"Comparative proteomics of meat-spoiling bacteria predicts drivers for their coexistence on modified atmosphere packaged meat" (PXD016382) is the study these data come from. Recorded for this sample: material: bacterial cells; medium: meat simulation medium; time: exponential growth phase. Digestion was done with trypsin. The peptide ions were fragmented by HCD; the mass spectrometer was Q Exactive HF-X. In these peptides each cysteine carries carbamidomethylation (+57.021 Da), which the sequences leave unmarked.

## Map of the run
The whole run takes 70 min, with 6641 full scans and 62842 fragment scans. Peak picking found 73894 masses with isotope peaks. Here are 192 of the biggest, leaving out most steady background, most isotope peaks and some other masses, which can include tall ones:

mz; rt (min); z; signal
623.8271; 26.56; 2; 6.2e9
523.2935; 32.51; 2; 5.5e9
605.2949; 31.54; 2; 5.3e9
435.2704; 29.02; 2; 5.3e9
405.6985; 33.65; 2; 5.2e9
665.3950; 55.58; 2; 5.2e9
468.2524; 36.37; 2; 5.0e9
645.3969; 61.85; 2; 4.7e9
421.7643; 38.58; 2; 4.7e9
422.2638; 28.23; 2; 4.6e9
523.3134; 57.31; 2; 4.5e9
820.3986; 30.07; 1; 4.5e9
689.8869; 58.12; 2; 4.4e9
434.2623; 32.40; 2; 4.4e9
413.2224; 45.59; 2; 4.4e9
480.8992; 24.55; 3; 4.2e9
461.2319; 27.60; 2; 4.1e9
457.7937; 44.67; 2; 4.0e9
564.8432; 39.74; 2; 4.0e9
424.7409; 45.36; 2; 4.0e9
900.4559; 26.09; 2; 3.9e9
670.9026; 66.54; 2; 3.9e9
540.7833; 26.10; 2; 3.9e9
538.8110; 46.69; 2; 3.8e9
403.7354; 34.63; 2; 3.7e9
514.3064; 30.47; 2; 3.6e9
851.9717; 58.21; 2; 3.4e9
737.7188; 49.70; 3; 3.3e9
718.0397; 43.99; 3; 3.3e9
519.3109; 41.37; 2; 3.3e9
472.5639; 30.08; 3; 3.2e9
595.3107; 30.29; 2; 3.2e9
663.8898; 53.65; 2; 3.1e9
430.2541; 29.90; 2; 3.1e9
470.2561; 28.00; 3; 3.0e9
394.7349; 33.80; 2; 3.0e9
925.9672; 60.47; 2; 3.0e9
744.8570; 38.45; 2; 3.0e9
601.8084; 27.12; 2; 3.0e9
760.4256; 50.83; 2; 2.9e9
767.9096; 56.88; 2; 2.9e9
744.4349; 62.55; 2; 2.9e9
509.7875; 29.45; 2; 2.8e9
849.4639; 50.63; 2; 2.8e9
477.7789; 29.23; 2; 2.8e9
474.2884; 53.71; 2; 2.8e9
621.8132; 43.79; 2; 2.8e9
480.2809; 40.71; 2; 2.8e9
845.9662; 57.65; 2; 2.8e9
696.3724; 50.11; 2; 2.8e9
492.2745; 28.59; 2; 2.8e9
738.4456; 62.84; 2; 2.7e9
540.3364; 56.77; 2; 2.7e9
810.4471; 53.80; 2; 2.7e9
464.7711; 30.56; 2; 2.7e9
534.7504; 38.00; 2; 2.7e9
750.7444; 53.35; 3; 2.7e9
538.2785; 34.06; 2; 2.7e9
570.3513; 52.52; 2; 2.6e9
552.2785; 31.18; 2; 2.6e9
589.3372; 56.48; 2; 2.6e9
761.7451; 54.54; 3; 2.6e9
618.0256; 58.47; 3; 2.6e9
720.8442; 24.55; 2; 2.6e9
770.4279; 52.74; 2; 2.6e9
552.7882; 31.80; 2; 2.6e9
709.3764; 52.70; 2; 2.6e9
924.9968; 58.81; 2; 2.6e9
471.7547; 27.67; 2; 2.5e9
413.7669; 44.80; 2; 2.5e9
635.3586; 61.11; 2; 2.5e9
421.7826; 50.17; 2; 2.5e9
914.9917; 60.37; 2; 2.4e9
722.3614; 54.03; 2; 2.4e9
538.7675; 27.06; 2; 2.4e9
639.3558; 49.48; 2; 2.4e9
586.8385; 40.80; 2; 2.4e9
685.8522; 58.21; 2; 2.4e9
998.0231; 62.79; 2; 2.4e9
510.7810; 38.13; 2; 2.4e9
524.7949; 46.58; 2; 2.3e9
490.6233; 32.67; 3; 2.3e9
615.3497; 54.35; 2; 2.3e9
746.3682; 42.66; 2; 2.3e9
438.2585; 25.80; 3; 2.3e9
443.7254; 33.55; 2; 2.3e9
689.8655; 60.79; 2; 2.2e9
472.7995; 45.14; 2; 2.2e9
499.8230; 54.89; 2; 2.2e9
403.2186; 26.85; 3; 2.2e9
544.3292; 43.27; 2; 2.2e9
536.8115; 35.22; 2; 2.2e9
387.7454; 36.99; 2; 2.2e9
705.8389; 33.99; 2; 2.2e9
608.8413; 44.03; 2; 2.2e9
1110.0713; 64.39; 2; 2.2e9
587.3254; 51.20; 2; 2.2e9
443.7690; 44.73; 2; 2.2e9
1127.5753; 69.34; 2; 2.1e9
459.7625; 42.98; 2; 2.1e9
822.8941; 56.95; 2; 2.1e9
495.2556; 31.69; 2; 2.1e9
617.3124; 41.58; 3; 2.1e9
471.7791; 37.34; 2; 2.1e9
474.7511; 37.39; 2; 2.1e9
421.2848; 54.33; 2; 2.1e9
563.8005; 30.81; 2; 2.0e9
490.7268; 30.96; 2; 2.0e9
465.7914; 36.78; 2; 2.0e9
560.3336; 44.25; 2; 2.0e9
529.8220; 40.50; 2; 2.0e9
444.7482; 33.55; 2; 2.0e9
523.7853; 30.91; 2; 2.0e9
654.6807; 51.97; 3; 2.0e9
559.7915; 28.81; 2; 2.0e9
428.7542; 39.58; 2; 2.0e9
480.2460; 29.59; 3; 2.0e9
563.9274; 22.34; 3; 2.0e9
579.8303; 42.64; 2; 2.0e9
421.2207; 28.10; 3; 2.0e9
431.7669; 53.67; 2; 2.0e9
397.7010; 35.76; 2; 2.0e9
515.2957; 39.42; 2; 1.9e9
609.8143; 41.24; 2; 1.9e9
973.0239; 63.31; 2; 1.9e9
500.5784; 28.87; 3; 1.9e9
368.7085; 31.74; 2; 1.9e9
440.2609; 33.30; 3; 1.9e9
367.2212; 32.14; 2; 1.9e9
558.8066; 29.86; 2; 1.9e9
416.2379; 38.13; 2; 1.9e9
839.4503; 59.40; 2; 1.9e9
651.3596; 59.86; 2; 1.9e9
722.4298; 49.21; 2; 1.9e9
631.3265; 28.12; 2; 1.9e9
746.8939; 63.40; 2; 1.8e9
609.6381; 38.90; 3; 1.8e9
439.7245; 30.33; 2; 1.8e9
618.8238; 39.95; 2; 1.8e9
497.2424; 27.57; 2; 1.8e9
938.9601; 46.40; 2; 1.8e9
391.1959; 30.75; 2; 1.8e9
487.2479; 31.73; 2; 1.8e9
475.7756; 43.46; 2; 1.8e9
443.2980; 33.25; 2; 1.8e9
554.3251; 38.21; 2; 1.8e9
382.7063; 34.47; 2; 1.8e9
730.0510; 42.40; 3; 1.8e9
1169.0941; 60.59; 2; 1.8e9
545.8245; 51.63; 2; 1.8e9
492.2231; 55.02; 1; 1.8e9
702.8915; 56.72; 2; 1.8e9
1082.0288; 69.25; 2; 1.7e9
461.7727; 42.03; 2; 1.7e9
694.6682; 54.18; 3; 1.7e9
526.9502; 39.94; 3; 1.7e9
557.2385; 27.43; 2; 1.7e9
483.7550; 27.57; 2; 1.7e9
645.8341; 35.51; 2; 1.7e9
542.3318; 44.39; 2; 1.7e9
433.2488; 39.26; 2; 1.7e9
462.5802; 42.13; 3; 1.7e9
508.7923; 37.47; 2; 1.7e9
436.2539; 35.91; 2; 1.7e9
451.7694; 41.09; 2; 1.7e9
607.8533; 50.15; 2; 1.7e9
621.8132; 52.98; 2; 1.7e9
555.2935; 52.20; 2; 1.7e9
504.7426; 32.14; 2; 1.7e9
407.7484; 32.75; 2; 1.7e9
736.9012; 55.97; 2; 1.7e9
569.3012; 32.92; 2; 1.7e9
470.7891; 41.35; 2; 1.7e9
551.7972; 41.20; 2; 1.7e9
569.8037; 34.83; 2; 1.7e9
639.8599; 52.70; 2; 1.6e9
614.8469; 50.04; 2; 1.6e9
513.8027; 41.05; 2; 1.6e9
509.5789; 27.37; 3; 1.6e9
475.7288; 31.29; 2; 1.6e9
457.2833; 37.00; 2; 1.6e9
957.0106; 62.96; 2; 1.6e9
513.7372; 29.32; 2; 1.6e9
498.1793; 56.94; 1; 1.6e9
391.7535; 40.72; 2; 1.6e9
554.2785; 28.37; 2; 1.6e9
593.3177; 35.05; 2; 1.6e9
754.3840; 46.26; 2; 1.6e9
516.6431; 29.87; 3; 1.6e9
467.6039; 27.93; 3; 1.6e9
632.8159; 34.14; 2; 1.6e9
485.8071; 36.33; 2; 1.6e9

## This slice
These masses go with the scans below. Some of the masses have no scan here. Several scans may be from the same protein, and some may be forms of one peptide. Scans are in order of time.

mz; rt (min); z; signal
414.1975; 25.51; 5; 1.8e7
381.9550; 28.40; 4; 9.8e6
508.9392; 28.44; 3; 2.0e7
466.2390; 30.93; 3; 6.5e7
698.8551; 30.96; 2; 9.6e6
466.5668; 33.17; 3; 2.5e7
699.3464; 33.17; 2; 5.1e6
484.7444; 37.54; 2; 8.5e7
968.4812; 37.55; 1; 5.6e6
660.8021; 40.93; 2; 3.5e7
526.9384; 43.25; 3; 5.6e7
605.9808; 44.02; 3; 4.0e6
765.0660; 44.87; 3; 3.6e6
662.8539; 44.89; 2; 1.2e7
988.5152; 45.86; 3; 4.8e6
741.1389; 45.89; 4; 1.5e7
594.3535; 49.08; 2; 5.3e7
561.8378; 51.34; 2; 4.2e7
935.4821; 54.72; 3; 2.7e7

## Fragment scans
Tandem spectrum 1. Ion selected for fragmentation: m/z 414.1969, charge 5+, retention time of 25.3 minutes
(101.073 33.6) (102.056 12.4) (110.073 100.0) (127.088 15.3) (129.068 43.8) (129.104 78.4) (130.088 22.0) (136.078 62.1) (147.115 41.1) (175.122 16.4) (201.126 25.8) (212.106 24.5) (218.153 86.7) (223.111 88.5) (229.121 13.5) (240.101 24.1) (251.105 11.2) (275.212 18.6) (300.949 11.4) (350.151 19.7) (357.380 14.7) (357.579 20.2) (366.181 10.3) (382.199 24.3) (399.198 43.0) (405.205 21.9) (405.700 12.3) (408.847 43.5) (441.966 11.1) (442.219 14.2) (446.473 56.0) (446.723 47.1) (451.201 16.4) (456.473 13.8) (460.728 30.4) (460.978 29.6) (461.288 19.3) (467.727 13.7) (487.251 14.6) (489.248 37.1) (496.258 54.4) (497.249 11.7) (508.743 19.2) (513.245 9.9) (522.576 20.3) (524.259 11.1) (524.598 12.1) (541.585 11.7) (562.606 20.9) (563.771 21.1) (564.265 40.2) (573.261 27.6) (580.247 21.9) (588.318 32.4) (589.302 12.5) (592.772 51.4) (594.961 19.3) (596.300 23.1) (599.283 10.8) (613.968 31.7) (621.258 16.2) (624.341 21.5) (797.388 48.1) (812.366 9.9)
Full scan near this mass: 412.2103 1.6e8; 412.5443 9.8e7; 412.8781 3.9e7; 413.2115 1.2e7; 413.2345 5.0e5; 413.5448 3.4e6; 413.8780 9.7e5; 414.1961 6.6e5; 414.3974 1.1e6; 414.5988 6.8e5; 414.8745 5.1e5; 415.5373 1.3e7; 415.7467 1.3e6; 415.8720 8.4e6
Call: unassigned

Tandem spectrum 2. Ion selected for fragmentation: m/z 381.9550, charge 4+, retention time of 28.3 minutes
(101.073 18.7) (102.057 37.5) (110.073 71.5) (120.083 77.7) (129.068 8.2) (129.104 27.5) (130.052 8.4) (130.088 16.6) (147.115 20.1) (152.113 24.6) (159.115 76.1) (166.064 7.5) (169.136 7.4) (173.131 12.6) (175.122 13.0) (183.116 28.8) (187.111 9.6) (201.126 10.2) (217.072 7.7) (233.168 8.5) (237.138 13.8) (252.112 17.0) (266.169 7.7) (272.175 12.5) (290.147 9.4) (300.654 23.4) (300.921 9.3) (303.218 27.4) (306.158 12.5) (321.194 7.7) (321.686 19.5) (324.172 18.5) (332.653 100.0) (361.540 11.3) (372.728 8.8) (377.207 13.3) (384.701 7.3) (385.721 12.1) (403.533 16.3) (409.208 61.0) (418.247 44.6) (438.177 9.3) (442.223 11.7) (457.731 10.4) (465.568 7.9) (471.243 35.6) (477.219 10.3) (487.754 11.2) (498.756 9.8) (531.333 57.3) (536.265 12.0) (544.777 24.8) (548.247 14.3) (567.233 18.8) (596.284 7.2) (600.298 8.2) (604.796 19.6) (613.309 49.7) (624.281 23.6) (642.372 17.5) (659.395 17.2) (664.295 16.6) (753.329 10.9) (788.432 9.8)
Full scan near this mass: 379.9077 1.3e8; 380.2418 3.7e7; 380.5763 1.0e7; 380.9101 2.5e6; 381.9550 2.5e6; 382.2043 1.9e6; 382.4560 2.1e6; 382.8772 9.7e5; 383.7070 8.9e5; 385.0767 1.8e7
Call: LSVHNGEEQLDRK 99%
Peak identities:
mz,ion
147.115,y1
303.218,y2
152.113,y2++
418.247,y3
531.333,y4
266.169,y4++
659.395,y5
788.432,y6
487.754,y8++
544.777,y9++
613.309,y10++
409.208,y10+++
471.243,y12+++
201.126,b2
129.104,y1-H2O
130.088,y1-NH3
642.372,y5-NH3
321.194,y5-H2O++
321.686,y5-NH3++
385.721,y6-H2O++
536.265,y9-NH3++
604.796,y10-NH3++
183.116,b2-H2O
173.131,a2
159.115,int SV-CO
187.111,int SV
237.138,int VH
252.112,int HN
306.158,int SVH-H2O
324.172,int SVH
438.177,int HNGE
101.073,imm. Q
102.057,imm. E
110.073,imm. H

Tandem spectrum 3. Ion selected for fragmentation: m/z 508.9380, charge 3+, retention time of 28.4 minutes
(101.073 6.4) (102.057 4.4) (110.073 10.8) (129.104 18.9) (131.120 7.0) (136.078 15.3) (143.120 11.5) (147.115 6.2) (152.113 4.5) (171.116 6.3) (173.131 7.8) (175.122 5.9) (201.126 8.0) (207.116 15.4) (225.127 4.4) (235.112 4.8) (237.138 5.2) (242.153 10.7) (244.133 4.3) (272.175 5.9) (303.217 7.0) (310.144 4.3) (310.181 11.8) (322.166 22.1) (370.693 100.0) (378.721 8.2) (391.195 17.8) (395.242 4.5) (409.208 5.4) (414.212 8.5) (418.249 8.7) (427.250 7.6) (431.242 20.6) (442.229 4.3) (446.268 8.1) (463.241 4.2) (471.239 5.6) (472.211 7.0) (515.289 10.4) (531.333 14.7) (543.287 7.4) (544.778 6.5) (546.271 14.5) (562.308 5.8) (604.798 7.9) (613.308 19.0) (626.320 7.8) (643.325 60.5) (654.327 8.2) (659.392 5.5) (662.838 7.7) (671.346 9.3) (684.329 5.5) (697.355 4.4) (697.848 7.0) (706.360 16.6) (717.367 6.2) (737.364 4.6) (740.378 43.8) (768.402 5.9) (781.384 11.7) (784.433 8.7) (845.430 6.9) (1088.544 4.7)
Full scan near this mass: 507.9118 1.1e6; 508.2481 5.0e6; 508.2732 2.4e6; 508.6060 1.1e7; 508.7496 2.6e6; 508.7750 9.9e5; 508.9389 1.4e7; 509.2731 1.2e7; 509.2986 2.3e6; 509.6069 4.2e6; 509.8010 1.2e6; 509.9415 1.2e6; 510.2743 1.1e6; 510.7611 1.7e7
Same neutral mass as scan 2, at another charge and at about the same time. The peaks in common include that scan's y2++, y3, y4, y5, y9++, y10++, y10+++ and y12+++.
Call: LSVHNGEEQLDRK 99%
Peak identities:
mz,ion
147.115,y1
303.217,y2
152.113,y2++
418.249,y3
531.333,y4
659.392,y5
1088.544,y9
544.778,y9++
613.308,y10++
409.208,y10+++
662.838,y11++
442.229,y11+++
706.360,y12++
471.239,y12+++
201.126,b2
737.364,b7
129.104,y1-H2O
604.798,y10-NH3++
654.327,y11-NH3++
697.355,y12-H2O++
697.848,y12-NH3++
173.131,a2
101.073,imm. Q
102.057,imm. E
110.073,imm. H

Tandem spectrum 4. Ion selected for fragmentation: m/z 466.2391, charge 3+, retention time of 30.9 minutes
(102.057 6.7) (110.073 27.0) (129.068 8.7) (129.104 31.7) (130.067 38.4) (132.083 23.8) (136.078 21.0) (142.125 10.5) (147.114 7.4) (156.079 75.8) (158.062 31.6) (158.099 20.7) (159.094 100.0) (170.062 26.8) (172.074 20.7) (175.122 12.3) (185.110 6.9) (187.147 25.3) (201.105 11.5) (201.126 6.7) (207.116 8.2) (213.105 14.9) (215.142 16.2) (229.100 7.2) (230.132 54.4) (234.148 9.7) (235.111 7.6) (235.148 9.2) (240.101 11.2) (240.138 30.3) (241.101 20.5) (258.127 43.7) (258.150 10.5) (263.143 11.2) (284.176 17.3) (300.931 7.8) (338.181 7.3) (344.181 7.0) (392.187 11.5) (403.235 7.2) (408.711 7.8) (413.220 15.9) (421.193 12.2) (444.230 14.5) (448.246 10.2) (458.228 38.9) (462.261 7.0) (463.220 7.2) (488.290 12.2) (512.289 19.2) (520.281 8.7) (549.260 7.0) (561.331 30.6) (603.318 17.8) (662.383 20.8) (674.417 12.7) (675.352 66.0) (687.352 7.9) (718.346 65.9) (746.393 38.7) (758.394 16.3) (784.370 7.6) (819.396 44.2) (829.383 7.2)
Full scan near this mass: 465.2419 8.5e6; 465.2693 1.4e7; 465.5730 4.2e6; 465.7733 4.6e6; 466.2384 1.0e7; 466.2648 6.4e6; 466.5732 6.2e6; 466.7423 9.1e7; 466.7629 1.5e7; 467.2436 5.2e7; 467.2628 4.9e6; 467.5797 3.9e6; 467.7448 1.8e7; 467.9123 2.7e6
Compared with scan 2, this peptide measures about 128.10 Da lighter. The peaks in common include scan 2's b2. Shifted by that mass, divided by the ion's charge: scan 2's y2 to 175.122 (y1 here), y4 to 403.235 (y3 here), y10++ to 549.260 (y9++ here).
Call: LSVHNGEEQLDR 90%
Peak identities:
mz,ion
175.122,y1
403.235,y3
549.260,y9++
201.126,b2
829.383,y7-NH3
110.073,imm. H

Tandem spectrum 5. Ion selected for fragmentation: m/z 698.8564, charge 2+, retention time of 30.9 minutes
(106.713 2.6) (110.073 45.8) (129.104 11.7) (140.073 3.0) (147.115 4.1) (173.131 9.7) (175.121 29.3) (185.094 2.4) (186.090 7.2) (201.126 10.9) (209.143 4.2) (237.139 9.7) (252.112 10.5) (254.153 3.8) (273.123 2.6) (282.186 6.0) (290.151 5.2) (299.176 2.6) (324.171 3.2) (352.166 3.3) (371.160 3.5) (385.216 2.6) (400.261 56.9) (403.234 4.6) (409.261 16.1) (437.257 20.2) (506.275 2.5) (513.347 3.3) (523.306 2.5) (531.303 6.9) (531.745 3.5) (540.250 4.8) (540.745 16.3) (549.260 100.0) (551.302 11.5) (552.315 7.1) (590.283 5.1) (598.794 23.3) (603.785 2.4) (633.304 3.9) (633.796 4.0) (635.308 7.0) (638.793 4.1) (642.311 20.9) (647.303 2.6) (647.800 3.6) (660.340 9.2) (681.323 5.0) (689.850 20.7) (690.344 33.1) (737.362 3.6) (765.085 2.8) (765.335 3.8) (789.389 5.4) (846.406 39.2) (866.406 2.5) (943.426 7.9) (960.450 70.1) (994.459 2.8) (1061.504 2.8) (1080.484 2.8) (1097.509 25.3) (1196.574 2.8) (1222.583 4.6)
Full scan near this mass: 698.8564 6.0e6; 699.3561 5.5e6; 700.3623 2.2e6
The same neutral mass as scan 4, in a different charge state and at about the same time. Shared peaks include scan 4's b2, y1, y3 and y9++.
Call: LSVHNGEEQLDR 99%
Peak identities:
mz,ion
175.121,y1
290.151,y2
403.234,y3
660.340,y5
789.389,y6
846.406,y7
960.450,y8
1097.509,y9
549.260,y9++
1196.574,y10
598.794,y10++
642.311,y11++
201.126,b2
437.257,b4
551.302,b5
737.362,b7
866.406,b8
1222.583,b11
273.123,y2-NH3
943.426,y8-NH3
1080.484,y9-NH3
540.250,y9-H2O++
540.745,y9-NH3++
590.283,y10-NH3++
633.304,y11-H2O++
633.796,y11-NH3++
282.186,b3-H2O
173.131,a2
409.261,a4
523.306,a5
689.850,precursor-H2O++
690.344,precursor-NH3++
209.143,int VH-CO
237.139,int VH
252.112,int HN
324.171,int SVH
110.073,imm. H

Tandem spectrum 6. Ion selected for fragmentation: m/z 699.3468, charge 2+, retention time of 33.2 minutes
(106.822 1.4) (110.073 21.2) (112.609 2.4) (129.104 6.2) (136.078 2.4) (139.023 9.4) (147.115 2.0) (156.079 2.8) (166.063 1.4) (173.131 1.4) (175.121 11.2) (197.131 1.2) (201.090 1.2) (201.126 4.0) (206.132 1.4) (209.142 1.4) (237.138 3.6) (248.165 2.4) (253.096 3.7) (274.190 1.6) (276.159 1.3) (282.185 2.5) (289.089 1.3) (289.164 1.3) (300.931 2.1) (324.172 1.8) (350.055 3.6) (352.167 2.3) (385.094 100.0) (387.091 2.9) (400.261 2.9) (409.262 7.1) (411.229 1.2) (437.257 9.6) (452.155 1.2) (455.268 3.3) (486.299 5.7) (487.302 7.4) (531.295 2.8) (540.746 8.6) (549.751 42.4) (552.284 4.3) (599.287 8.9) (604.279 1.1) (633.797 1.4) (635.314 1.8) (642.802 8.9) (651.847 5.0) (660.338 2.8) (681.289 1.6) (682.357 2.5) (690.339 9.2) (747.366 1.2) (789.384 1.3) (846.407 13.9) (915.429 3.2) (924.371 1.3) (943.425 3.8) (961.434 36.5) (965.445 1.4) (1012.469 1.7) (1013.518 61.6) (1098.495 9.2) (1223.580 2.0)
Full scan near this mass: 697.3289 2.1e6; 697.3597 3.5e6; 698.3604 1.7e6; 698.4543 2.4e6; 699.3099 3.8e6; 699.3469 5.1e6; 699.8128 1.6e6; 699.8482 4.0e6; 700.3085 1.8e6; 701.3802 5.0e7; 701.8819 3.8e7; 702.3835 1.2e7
Against scan 5, this peptide measures about 0.98 Da heavier. Recurring here: that scan's b2, b4, y1, y5, y6 and y7. Shifted by that mass, divided by the ion's charge: scan 5's b5 to 552.284, b11 to 1223.580, y8 to 961.434, y9 to 1098.495, y9++ to 549.751.
Call: LSVHN(+0.98)GEEQLDR 99%
Peak identities:
mz,ion
175.121,y1
531.295,y4
660.338,y5
789.384,y6
846.407,y7
961.434,y8
1098.495,y9
549.751,y9++
599.287,y10++
642.802,y11++
201.126,b2
437.257,b4
552.284,b5
1223.580,b11
943.425,y8-H2O
540.746,y9-H2O++
633.797,y11-H2O++
282.185,b3-H2O
173.131,a2
409.262,a4
690.339,precursor-H2O++
209.142,int VH-CO
237.138,int VH
253.096,int HN(+0.98)
324.172,int SVH
352.167,int VHN(+0.98)
110.073,imm. H

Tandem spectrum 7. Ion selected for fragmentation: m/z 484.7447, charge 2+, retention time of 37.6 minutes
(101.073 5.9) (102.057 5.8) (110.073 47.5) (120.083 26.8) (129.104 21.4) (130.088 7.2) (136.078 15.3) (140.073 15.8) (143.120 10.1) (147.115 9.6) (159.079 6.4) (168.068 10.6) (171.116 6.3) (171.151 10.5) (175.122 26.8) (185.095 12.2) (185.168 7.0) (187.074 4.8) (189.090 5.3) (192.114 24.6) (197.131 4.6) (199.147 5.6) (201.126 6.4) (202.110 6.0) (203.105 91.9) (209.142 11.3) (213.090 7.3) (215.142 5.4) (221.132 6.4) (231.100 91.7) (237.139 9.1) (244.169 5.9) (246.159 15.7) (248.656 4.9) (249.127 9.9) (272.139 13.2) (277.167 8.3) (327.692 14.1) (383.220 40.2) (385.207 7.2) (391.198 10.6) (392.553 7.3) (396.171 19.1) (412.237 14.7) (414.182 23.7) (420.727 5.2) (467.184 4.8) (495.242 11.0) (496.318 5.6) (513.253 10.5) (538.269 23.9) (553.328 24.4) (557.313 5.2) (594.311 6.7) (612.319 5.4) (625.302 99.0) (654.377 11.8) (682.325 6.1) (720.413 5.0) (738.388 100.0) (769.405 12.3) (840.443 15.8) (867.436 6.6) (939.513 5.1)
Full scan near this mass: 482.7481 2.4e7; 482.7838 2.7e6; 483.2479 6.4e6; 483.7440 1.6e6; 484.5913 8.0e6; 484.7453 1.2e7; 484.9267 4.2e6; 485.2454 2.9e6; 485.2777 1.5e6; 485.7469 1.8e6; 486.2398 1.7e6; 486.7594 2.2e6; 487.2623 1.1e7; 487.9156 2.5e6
Call: TEISFSER 99%
Peak identities:
mz,ion
175.122,y1
391.198,y3
538.269,y4
625.302,y5
738.388,y6
867.436,y7
231.100,b2
213.090,b2-H2O
203.105,a2
201.126,int IS
102.057,imm. E
120.083,imm. F

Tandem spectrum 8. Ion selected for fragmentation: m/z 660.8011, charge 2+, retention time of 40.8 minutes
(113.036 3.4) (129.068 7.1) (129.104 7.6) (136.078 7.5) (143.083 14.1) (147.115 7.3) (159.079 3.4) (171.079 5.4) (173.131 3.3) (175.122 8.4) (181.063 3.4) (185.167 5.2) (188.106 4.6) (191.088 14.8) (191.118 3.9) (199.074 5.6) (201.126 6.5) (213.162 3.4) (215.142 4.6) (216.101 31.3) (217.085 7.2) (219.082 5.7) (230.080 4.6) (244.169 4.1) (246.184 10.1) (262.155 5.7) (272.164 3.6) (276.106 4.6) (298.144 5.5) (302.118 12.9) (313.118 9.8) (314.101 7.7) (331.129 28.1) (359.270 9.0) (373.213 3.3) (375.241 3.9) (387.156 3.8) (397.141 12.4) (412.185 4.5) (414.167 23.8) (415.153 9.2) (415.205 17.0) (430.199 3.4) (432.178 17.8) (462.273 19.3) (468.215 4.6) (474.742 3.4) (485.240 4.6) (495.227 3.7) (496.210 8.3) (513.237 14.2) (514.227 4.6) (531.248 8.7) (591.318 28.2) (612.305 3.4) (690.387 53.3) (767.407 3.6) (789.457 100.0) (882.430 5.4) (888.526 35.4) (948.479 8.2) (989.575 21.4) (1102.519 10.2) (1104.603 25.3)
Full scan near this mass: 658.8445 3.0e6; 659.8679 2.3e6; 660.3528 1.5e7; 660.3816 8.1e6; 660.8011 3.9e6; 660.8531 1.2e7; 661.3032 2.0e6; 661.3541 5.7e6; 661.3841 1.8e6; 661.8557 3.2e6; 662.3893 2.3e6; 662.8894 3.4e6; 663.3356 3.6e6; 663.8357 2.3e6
Call: SMGYDATATFEK 90%
Peak identities:
mz,ion
147.115,y1
767.407,y7
882.430,y8
1102.519,y10
219.082,b2
276.106,b3
129.104,y1-H2O
191.088,a2
136.078,imm. Y

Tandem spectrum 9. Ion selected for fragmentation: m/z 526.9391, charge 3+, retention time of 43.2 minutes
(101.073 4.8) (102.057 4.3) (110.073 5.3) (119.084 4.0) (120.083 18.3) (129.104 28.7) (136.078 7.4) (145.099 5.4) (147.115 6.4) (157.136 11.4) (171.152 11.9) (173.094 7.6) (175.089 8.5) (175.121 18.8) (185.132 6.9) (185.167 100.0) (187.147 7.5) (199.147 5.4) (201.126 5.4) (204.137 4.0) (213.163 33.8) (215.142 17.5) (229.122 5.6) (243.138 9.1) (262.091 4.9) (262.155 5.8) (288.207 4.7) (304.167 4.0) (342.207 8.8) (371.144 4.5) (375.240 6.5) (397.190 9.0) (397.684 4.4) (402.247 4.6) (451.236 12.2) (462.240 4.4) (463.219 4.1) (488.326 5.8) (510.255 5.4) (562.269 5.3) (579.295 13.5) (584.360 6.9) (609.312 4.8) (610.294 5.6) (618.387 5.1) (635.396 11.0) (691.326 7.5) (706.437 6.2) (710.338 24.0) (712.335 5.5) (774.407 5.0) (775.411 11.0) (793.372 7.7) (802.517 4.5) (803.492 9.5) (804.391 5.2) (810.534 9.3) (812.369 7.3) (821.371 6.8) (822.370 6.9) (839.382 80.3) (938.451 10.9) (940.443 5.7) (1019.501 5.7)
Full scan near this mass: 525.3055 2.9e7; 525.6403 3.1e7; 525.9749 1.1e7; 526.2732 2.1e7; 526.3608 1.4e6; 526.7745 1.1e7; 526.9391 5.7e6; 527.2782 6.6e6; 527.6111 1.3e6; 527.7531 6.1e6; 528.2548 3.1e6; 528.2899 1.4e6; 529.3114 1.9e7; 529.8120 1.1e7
Call: M(+15.99)CRPNTPAFILSR 90%
Peak identities:
mz,ion
175.121,y1
262.155,y2
375.240,y3
488.326,y4
635.396,y5
706.437,y6
803.492,y7
402.247,y7++
712.335,b6-CH4SO
120.083,imm. F
Probable second peptide in the scan: LVEMQFER/2 at m/z 526.27, with b2 213.163, y2 304.167, b3 342.207, y3 451.236, y4 579.295, y5 710.338, y6 839.382, y7 938.451

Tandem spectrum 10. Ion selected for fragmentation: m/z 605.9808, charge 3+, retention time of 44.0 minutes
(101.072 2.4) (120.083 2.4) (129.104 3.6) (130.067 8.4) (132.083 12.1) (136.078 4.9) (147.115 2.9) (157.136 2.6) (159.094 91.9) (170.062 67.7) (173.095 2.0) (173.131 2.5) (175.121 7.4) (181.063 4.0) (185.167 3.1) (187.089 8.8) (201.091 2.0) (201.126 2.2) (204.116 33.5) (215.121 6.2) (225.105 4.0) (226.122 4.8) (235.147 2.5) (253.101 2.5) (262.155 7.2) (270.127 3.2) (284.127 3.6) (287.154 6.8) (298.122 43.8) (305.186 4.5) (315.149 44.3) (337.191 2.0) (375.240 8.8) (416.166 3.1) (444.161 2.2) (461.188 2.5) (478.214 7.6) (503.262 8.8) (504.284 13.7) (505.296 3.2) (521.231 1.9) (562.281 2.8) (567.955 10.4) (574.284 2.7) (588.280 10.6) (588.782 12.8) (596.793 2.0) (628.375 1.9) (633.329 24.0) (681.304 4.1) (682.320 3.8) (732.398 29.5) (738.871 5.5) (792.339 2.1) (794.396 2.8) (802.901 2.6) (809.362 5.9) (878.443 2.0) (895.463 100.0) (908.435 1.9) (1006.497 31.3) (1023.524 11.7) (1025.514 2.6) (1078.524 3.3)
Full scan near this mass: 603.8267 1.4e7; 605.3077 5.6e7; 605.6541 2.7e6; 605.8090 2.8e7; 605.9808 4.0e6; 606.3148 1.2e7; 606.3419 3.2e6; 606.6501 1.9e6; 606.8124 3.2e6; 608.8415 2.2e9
Call: not identified

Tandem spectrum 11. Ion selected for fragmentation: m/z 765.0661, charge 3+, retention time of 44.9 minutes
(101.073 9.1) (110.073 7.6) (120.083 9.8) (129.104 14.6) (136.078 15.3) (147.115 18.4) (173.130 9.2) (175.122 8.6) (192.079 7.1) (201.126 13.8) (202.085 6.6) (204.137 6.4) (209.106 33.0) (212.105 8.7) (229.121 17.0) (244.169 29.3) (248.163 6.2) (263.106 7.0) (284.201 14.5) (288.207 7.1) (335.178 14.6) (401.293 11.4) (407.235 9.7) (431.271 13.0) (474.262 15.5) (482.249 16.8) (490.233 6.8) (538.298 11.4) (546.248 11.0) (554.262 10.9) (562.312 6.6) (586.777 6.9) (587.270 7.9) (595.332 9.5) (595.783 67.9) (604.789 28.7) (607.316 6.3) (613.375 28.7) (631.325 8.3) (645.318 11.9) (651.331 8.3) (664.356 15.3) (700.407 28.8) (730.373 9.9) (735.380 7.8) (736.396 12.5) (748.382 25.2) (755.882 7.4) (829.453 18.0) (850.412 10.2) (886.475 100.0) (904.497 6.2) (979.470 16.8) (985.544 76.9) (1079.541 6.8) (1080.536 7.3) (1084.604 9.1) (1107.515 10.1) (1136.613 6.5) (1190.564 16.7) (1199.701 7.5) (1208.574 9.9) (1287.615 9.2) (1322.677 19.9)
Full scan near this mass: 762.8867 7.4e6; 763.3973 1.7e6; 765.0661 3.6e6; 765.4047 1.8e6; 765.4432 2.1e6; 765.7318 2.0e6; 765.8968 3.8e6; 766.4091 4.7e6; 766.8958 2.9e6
Call: VEIHQQDEQTVVGESPDILR via the M+1 peak 99%
Peak identities:
mz,ion
175.122,y1
288.207,y2
401.293,y3
613.375,y5
700.407,y6
829.453,y7
886.475,y8
985.544,y9
1084.604,y10
229.121,b2
735.380,b6
850.412,b7
979.470,b8
490.233,b8++
1107.515,b9
554.262,b9++
1208.574,b10
604.789,b10++
1190.564,b10-H2O
595.783,b10-H2O++
645.318,b11-H2O++
201.126,a2
101.073,imm. Q
110.073,imm. H

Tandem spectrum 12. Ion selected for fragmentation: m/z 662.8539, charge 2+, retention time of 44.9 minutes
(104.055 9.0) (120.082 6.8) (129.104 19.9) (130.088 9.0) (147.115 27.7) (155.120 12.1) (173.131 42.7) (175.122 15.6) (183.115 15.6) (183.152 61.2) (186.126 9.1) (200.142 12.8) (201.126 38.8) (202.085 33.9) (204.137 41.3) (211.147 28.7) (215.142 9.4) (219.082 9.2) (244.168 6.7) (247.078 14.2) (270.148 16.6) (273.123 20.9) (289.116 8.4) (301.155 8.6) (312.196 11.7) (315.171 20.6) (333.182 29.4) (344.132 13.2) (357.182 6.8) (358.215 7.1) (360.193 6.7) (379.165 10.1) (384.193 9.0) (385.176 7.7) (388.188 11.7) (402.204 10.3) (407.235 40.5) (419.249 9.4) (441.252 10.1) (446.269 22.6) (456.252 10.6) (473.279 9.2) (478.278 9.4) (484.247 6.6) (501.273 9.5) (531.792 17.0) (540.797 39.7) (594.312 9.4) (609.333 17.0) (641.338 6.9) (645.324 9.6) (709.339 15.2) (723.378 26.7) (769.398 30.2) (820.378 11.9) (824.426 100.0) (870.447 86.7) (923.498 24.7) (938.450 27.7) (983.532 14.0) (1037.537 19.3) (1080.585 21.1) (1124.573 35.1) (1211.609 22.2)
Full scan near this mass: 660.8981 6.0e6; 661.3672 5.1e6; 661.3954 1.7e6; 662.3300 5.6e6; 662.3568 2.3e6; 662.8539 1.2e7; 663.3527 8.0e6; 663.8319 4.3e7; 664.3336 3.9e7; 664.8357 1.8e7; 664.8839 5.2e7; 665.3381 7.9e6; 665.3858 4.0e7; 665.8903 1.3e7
Call: LSSNVTNYLEGK 90%
Peak identities:
mz,ion
147.115,y1
204.137,y2
333.182,y3
446.269,y4
609.333,y5
723.378,y6
824.426,y7
923.498,y8
1037.537,y9
1124.573,y10
1211.609,y11
201.126,b2
402.204,b4
501.273,b5
129.104,y1-H2O
130.088,y1-NH3
186.126,y2-H2O
315.171,y3-H2O
183.115,b2-H2O
270.148,b3-H2O
384.193,b4-H2O
385.176,b4-NH3
484.247,b5-NH3
173.131,a2
473.279,a5
202.085,int SN
289.116,int SSN
301.155,int SNV
379.165,int TNY
388.188,int SSNV
Probable second peptide in the scan: MDPITGAYAPYK/2 at m/z 663.83, with b2 247.078, b3 344.132, y3 407.235, y5 641.338, y7 769.398, y8 870.447, y9 983.532, y10 1080.585

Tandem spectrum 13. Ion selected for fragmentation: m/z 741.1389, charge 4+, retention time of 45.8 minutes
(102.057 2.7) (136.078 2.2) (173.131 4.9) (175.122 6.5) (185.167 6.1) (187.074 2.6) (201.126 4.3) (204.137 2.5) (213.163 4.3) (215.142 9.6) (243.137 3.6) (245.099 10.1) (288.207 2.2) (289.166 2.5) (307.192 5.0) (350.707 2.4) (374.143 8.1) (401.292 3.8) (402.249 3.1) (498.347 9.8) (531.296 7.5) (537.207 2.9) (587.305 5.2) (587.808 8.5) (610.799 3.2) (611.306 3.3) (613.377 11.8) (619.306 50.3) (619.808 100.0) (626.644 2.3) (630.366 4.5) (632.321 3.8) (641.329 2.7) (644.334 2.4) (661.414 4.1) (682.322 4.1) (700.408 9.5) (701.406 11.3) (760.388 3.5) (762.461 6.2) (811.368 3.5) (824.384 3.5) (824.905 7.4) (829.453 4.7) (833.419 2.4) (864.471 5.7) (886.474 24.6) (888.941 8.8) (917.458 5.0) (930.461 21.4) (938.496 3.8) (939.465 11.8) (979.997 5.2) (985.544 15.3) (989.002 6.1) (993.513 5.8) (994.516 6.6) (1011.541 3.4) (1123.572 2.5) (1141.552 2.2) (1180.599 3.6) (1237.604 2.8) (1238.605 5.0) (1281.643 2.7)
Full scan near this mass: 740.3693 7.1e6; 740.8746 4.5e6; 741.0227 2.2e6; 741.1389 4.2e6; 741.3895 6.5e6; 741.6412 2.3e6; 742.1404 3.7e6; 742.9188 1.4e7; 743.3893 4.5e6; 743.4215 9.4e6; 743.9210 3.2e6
Call: LVADDRVEIHQQDEQTVVGESPDILR 99%
Peak identities:
mz,ion
175.122,y1
288.207,y2
401.292,y3
613.377,y5
307.192,y5++
700.408,y6
350.707,y6++
829.453,y7
886.474,y8
985.544,y9
213.163,b2
760.388,b13++
824.905,b14++
888.941,b15++
939.465,b16++
626.644,b16+++
989.002,b17++
930.461,b16-H2O++
979.997,b17-H2O++
185.167,a2
102.057,imm. E
Probable second peptide in the scan: ELPM(+15.99)EYAVELNR/2 at m/z 740.37, with b2 243.137, y2 289.166, y3 402.249, y4 531.296, y5 630.366, y6 701.406, y7 864.471, y8 993.513, y10 1237.604

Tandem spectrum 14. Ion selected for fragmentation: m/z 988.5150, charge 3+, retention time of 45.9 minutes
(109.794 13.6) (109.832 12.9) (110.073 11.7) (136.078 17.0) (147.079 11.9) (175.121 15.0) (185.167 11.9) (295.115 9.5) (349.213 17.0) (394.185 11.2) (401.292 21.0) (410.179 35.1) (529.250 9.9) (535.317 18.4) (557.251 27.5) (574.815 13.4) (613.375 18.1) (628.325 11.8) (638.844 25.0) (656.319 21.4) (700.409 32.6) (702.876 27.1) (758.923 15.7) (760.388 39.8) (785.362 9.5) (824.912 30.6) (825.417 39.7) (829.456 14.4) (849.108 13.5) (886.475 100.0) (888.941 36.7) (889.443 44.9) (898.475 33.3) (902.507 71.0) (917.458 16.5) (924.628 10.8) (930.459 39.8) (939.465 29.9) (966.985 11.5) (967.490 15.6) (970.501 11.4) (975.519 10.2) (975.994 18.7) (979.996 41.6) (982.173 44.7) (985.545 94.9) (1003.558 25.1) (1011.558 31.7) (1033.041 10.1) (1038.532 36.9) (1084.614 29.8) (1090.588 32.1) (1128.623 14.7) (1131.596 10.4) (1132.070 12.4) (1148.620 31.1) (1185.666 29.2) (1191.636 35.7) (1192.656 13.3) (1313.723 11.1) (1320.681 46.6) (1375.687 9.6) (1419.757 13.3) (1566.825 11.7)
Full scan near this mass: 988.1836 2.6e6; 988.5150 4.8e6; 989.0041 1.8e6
Call: LVADDRVEIHQQDEQTVVGESPDILR via the M+2 peak 99%
Peak identities:
mz,ion
175.121,y1
401.292,y3
613.375,y5
700.409,y6
829.456,y7
886.475,y8
985.545,y9
1084.614,y10
1185.666,y11
1313.723,y12
975.994,y17++
898.475,b8
1011.558,b9
1148.620,b10
574.815,b10++
638.844,b11++
702.876,b12++
760.388,b13++
824.912,b14++
888.941,b15++
939.465,b16++
1038.532,b18++
966.985,y17-H2O++
1131.596,b10-NH3
930.459,b16-H2O++
979.996,b17-H2O++
185.167,a2
982.173,precursor-NH3+++
110.073,imm. H
825.417,b14++ 13C
889.443,b15++ 13C
967.490,y17-H2O++ 13C

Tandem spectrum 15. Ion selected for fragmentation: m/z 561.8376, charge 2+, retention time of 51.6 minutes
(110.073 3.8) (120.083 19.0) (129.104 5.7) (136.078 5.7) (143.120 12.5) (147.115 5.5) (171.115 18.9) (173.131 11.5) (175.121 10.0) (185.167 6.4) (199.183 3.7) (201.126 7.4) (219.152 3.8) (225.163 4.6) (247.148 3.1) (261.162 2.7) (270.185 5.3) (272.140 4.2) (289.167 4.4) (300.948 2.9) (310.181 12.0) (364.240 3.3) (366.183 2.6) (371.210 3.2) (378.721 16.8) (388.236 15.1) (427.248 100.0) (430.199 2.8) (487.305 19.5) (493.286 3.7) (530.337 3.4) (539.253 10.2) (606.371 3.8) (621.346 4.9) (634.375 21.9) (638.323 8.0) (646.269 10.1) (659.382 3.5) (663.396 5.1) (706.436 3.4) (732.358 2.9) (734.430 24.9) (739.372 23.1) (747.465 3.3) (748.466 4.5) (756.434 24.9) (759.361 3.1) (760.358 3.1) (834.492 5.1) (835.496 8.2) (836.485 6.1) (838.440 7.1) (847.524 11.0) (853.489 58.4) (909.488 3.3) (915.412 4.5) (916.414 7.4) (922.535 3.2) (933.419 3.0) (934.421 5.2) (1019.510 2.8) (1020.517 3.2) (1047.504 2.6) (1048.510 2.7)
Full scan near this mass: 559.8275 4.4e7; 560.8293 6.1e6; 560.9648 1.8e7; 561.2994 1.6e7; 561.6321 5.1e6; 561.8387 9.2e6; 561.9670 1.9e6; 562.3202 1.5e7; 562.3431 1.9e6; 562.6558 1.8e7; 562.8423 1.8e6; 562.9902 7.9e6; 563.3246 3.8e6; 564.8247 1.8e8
Call: GLVPPEELIR 99%
Peak identities:
mz,ion
175.121,y1
530.337,y4
659.382,y5
756.434,y6
378.721,y6++
853.489,y7
427.248,y7++
171.115,b2
270.185,b3
143.120,a2
Probable second peptide in the scan: LLHELGALVTVNDYK/3 at m/z 562.32, with y1 147.115, y2 310.181, b3 364.240, b4 493.286, y4 539.253, b5 606.371, y5 638.323, b6 663.396, b7 734.430, y6 739.372, y7 838.440

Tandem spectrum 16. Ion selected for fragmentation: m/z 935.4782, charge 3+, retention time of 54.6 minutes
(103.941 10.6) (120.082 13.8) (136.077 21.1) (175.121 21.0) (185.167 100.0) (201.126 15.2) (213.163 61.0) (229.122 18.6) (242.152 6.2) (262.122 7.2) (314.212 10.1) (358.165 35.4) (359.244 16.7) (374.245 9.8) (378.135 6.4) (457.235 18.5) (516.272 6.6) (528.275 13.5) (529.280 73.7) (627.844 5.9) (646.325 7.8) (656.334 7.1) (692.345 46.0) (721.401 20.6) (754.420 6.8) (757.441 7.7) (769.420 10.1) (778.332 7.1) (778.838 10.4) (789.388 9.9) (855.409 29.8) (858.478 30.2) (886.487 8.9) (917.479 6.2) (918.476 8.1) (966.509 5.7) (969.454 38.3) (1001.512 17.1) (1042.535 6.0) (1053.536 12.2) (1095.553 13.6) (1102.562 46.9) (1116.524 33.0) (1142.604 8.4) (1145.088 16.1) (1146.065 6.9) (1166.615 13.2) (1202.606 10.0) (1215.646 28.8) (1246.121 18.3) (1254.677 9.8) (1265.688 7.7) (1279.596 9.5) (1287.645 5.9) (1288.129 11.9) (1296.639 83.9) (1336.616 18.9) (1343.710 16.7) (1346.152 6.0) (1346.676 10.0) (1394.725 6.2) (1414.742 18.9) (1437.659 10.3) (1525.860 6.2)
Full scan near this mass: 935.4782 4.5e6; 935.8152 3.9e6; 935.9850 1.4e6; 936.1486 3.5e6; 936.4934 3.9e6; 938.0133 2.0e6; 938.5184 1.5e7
Call: IVTSDVSRPGLELTGYFNYYPQER 99%
Peak identities:
mz,ion
175.121,y1
529.280,y4
692.345,y5
855.409,y6
969.454,y7
1116.524,y8
1279.596,y9
1336.616,y10
1437.659,y11
1095.553,y18++
1145.088,y19++
1202.606,y20++
1246.121,y21++
1296.639,y22++
213.163,b2
314.212,b3
516.272,b5
858.478,b8
1254.677,b12
627.844,b12++
1288.129,y22-NH3++
754.420,b15-H2O++
966.509,b18-H2O++
185.167,a2
201.126,int VT
262.122,int FN
120.082,imm. F
136.077,imm. Y
Probable second peptide in the scan: DLEVAQLTDENANVALR/2 at m/z 935.99, with b2 229.122, b3 358.165, y3 359.244, b4 457.235, b5 528.275, b6 656.334, y7 757.441, b7 769.420, y8 886.487, y9 1001.512, y10 1102.562, y11 1215.646, y12 1343.710, y13 1414.742

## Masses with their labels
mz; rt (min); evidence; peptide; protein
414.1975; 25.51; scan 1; unknown; -
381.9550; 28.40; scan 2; LSVHNGEEQLDRK; hprK
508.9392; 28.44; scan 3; LSVHNGEEQLDRK; hprK
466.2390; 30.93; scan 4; LSVHNGEEQLDR; hprK
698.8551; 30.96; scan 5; LSVHNGEEQLDR; hprK
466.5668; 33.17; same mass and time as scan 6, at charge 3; LSVHN(+0.98)GEEQLDR; hprK
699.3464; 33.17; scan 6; LSVHN(+0.98)GEEQLDR; hprK
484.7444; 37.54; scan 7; TEISFSER; hprK
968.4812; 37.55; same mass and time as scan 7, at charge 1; TEISFSER; hprK
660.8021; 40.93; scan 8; SMGYDATATFEK; hprK
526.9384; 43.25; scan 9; M(+15.99)CRPNTPAFILSR; hprK
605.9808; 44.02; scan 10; unknown; -
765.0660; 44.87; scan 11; VEIHQQDEQTVVGESPDILR via the M+1 peak; hprK
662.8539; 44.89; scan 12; LSSNVTNYLEGK; hprK
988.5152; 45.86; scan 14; LVADDRVEIHQQDEQTVVGESPDILR via the M+2 peak; hprK
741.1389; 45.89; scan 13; LVADDRVEIHQQDEQTVVGESPDILR; hprK
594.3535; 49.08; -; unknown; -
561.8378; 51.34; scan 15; GLVPPEELIR; hprK
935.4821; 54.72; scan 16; IVTSDVSRPGLELTGYFNYYPQER; hprK

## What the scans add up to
- Scans 2, 3, 4, 5, 6, 7, 8, 9, 11, 12, 13, 14, 15 and 16: 10 peptides of HPr kinase/phosphorylase (hprK, A0AAW9JVU7). These scans cover residues 16-52, 59-66, 79-101, 120-131, 174-199 and 287-298 of its 312 residues.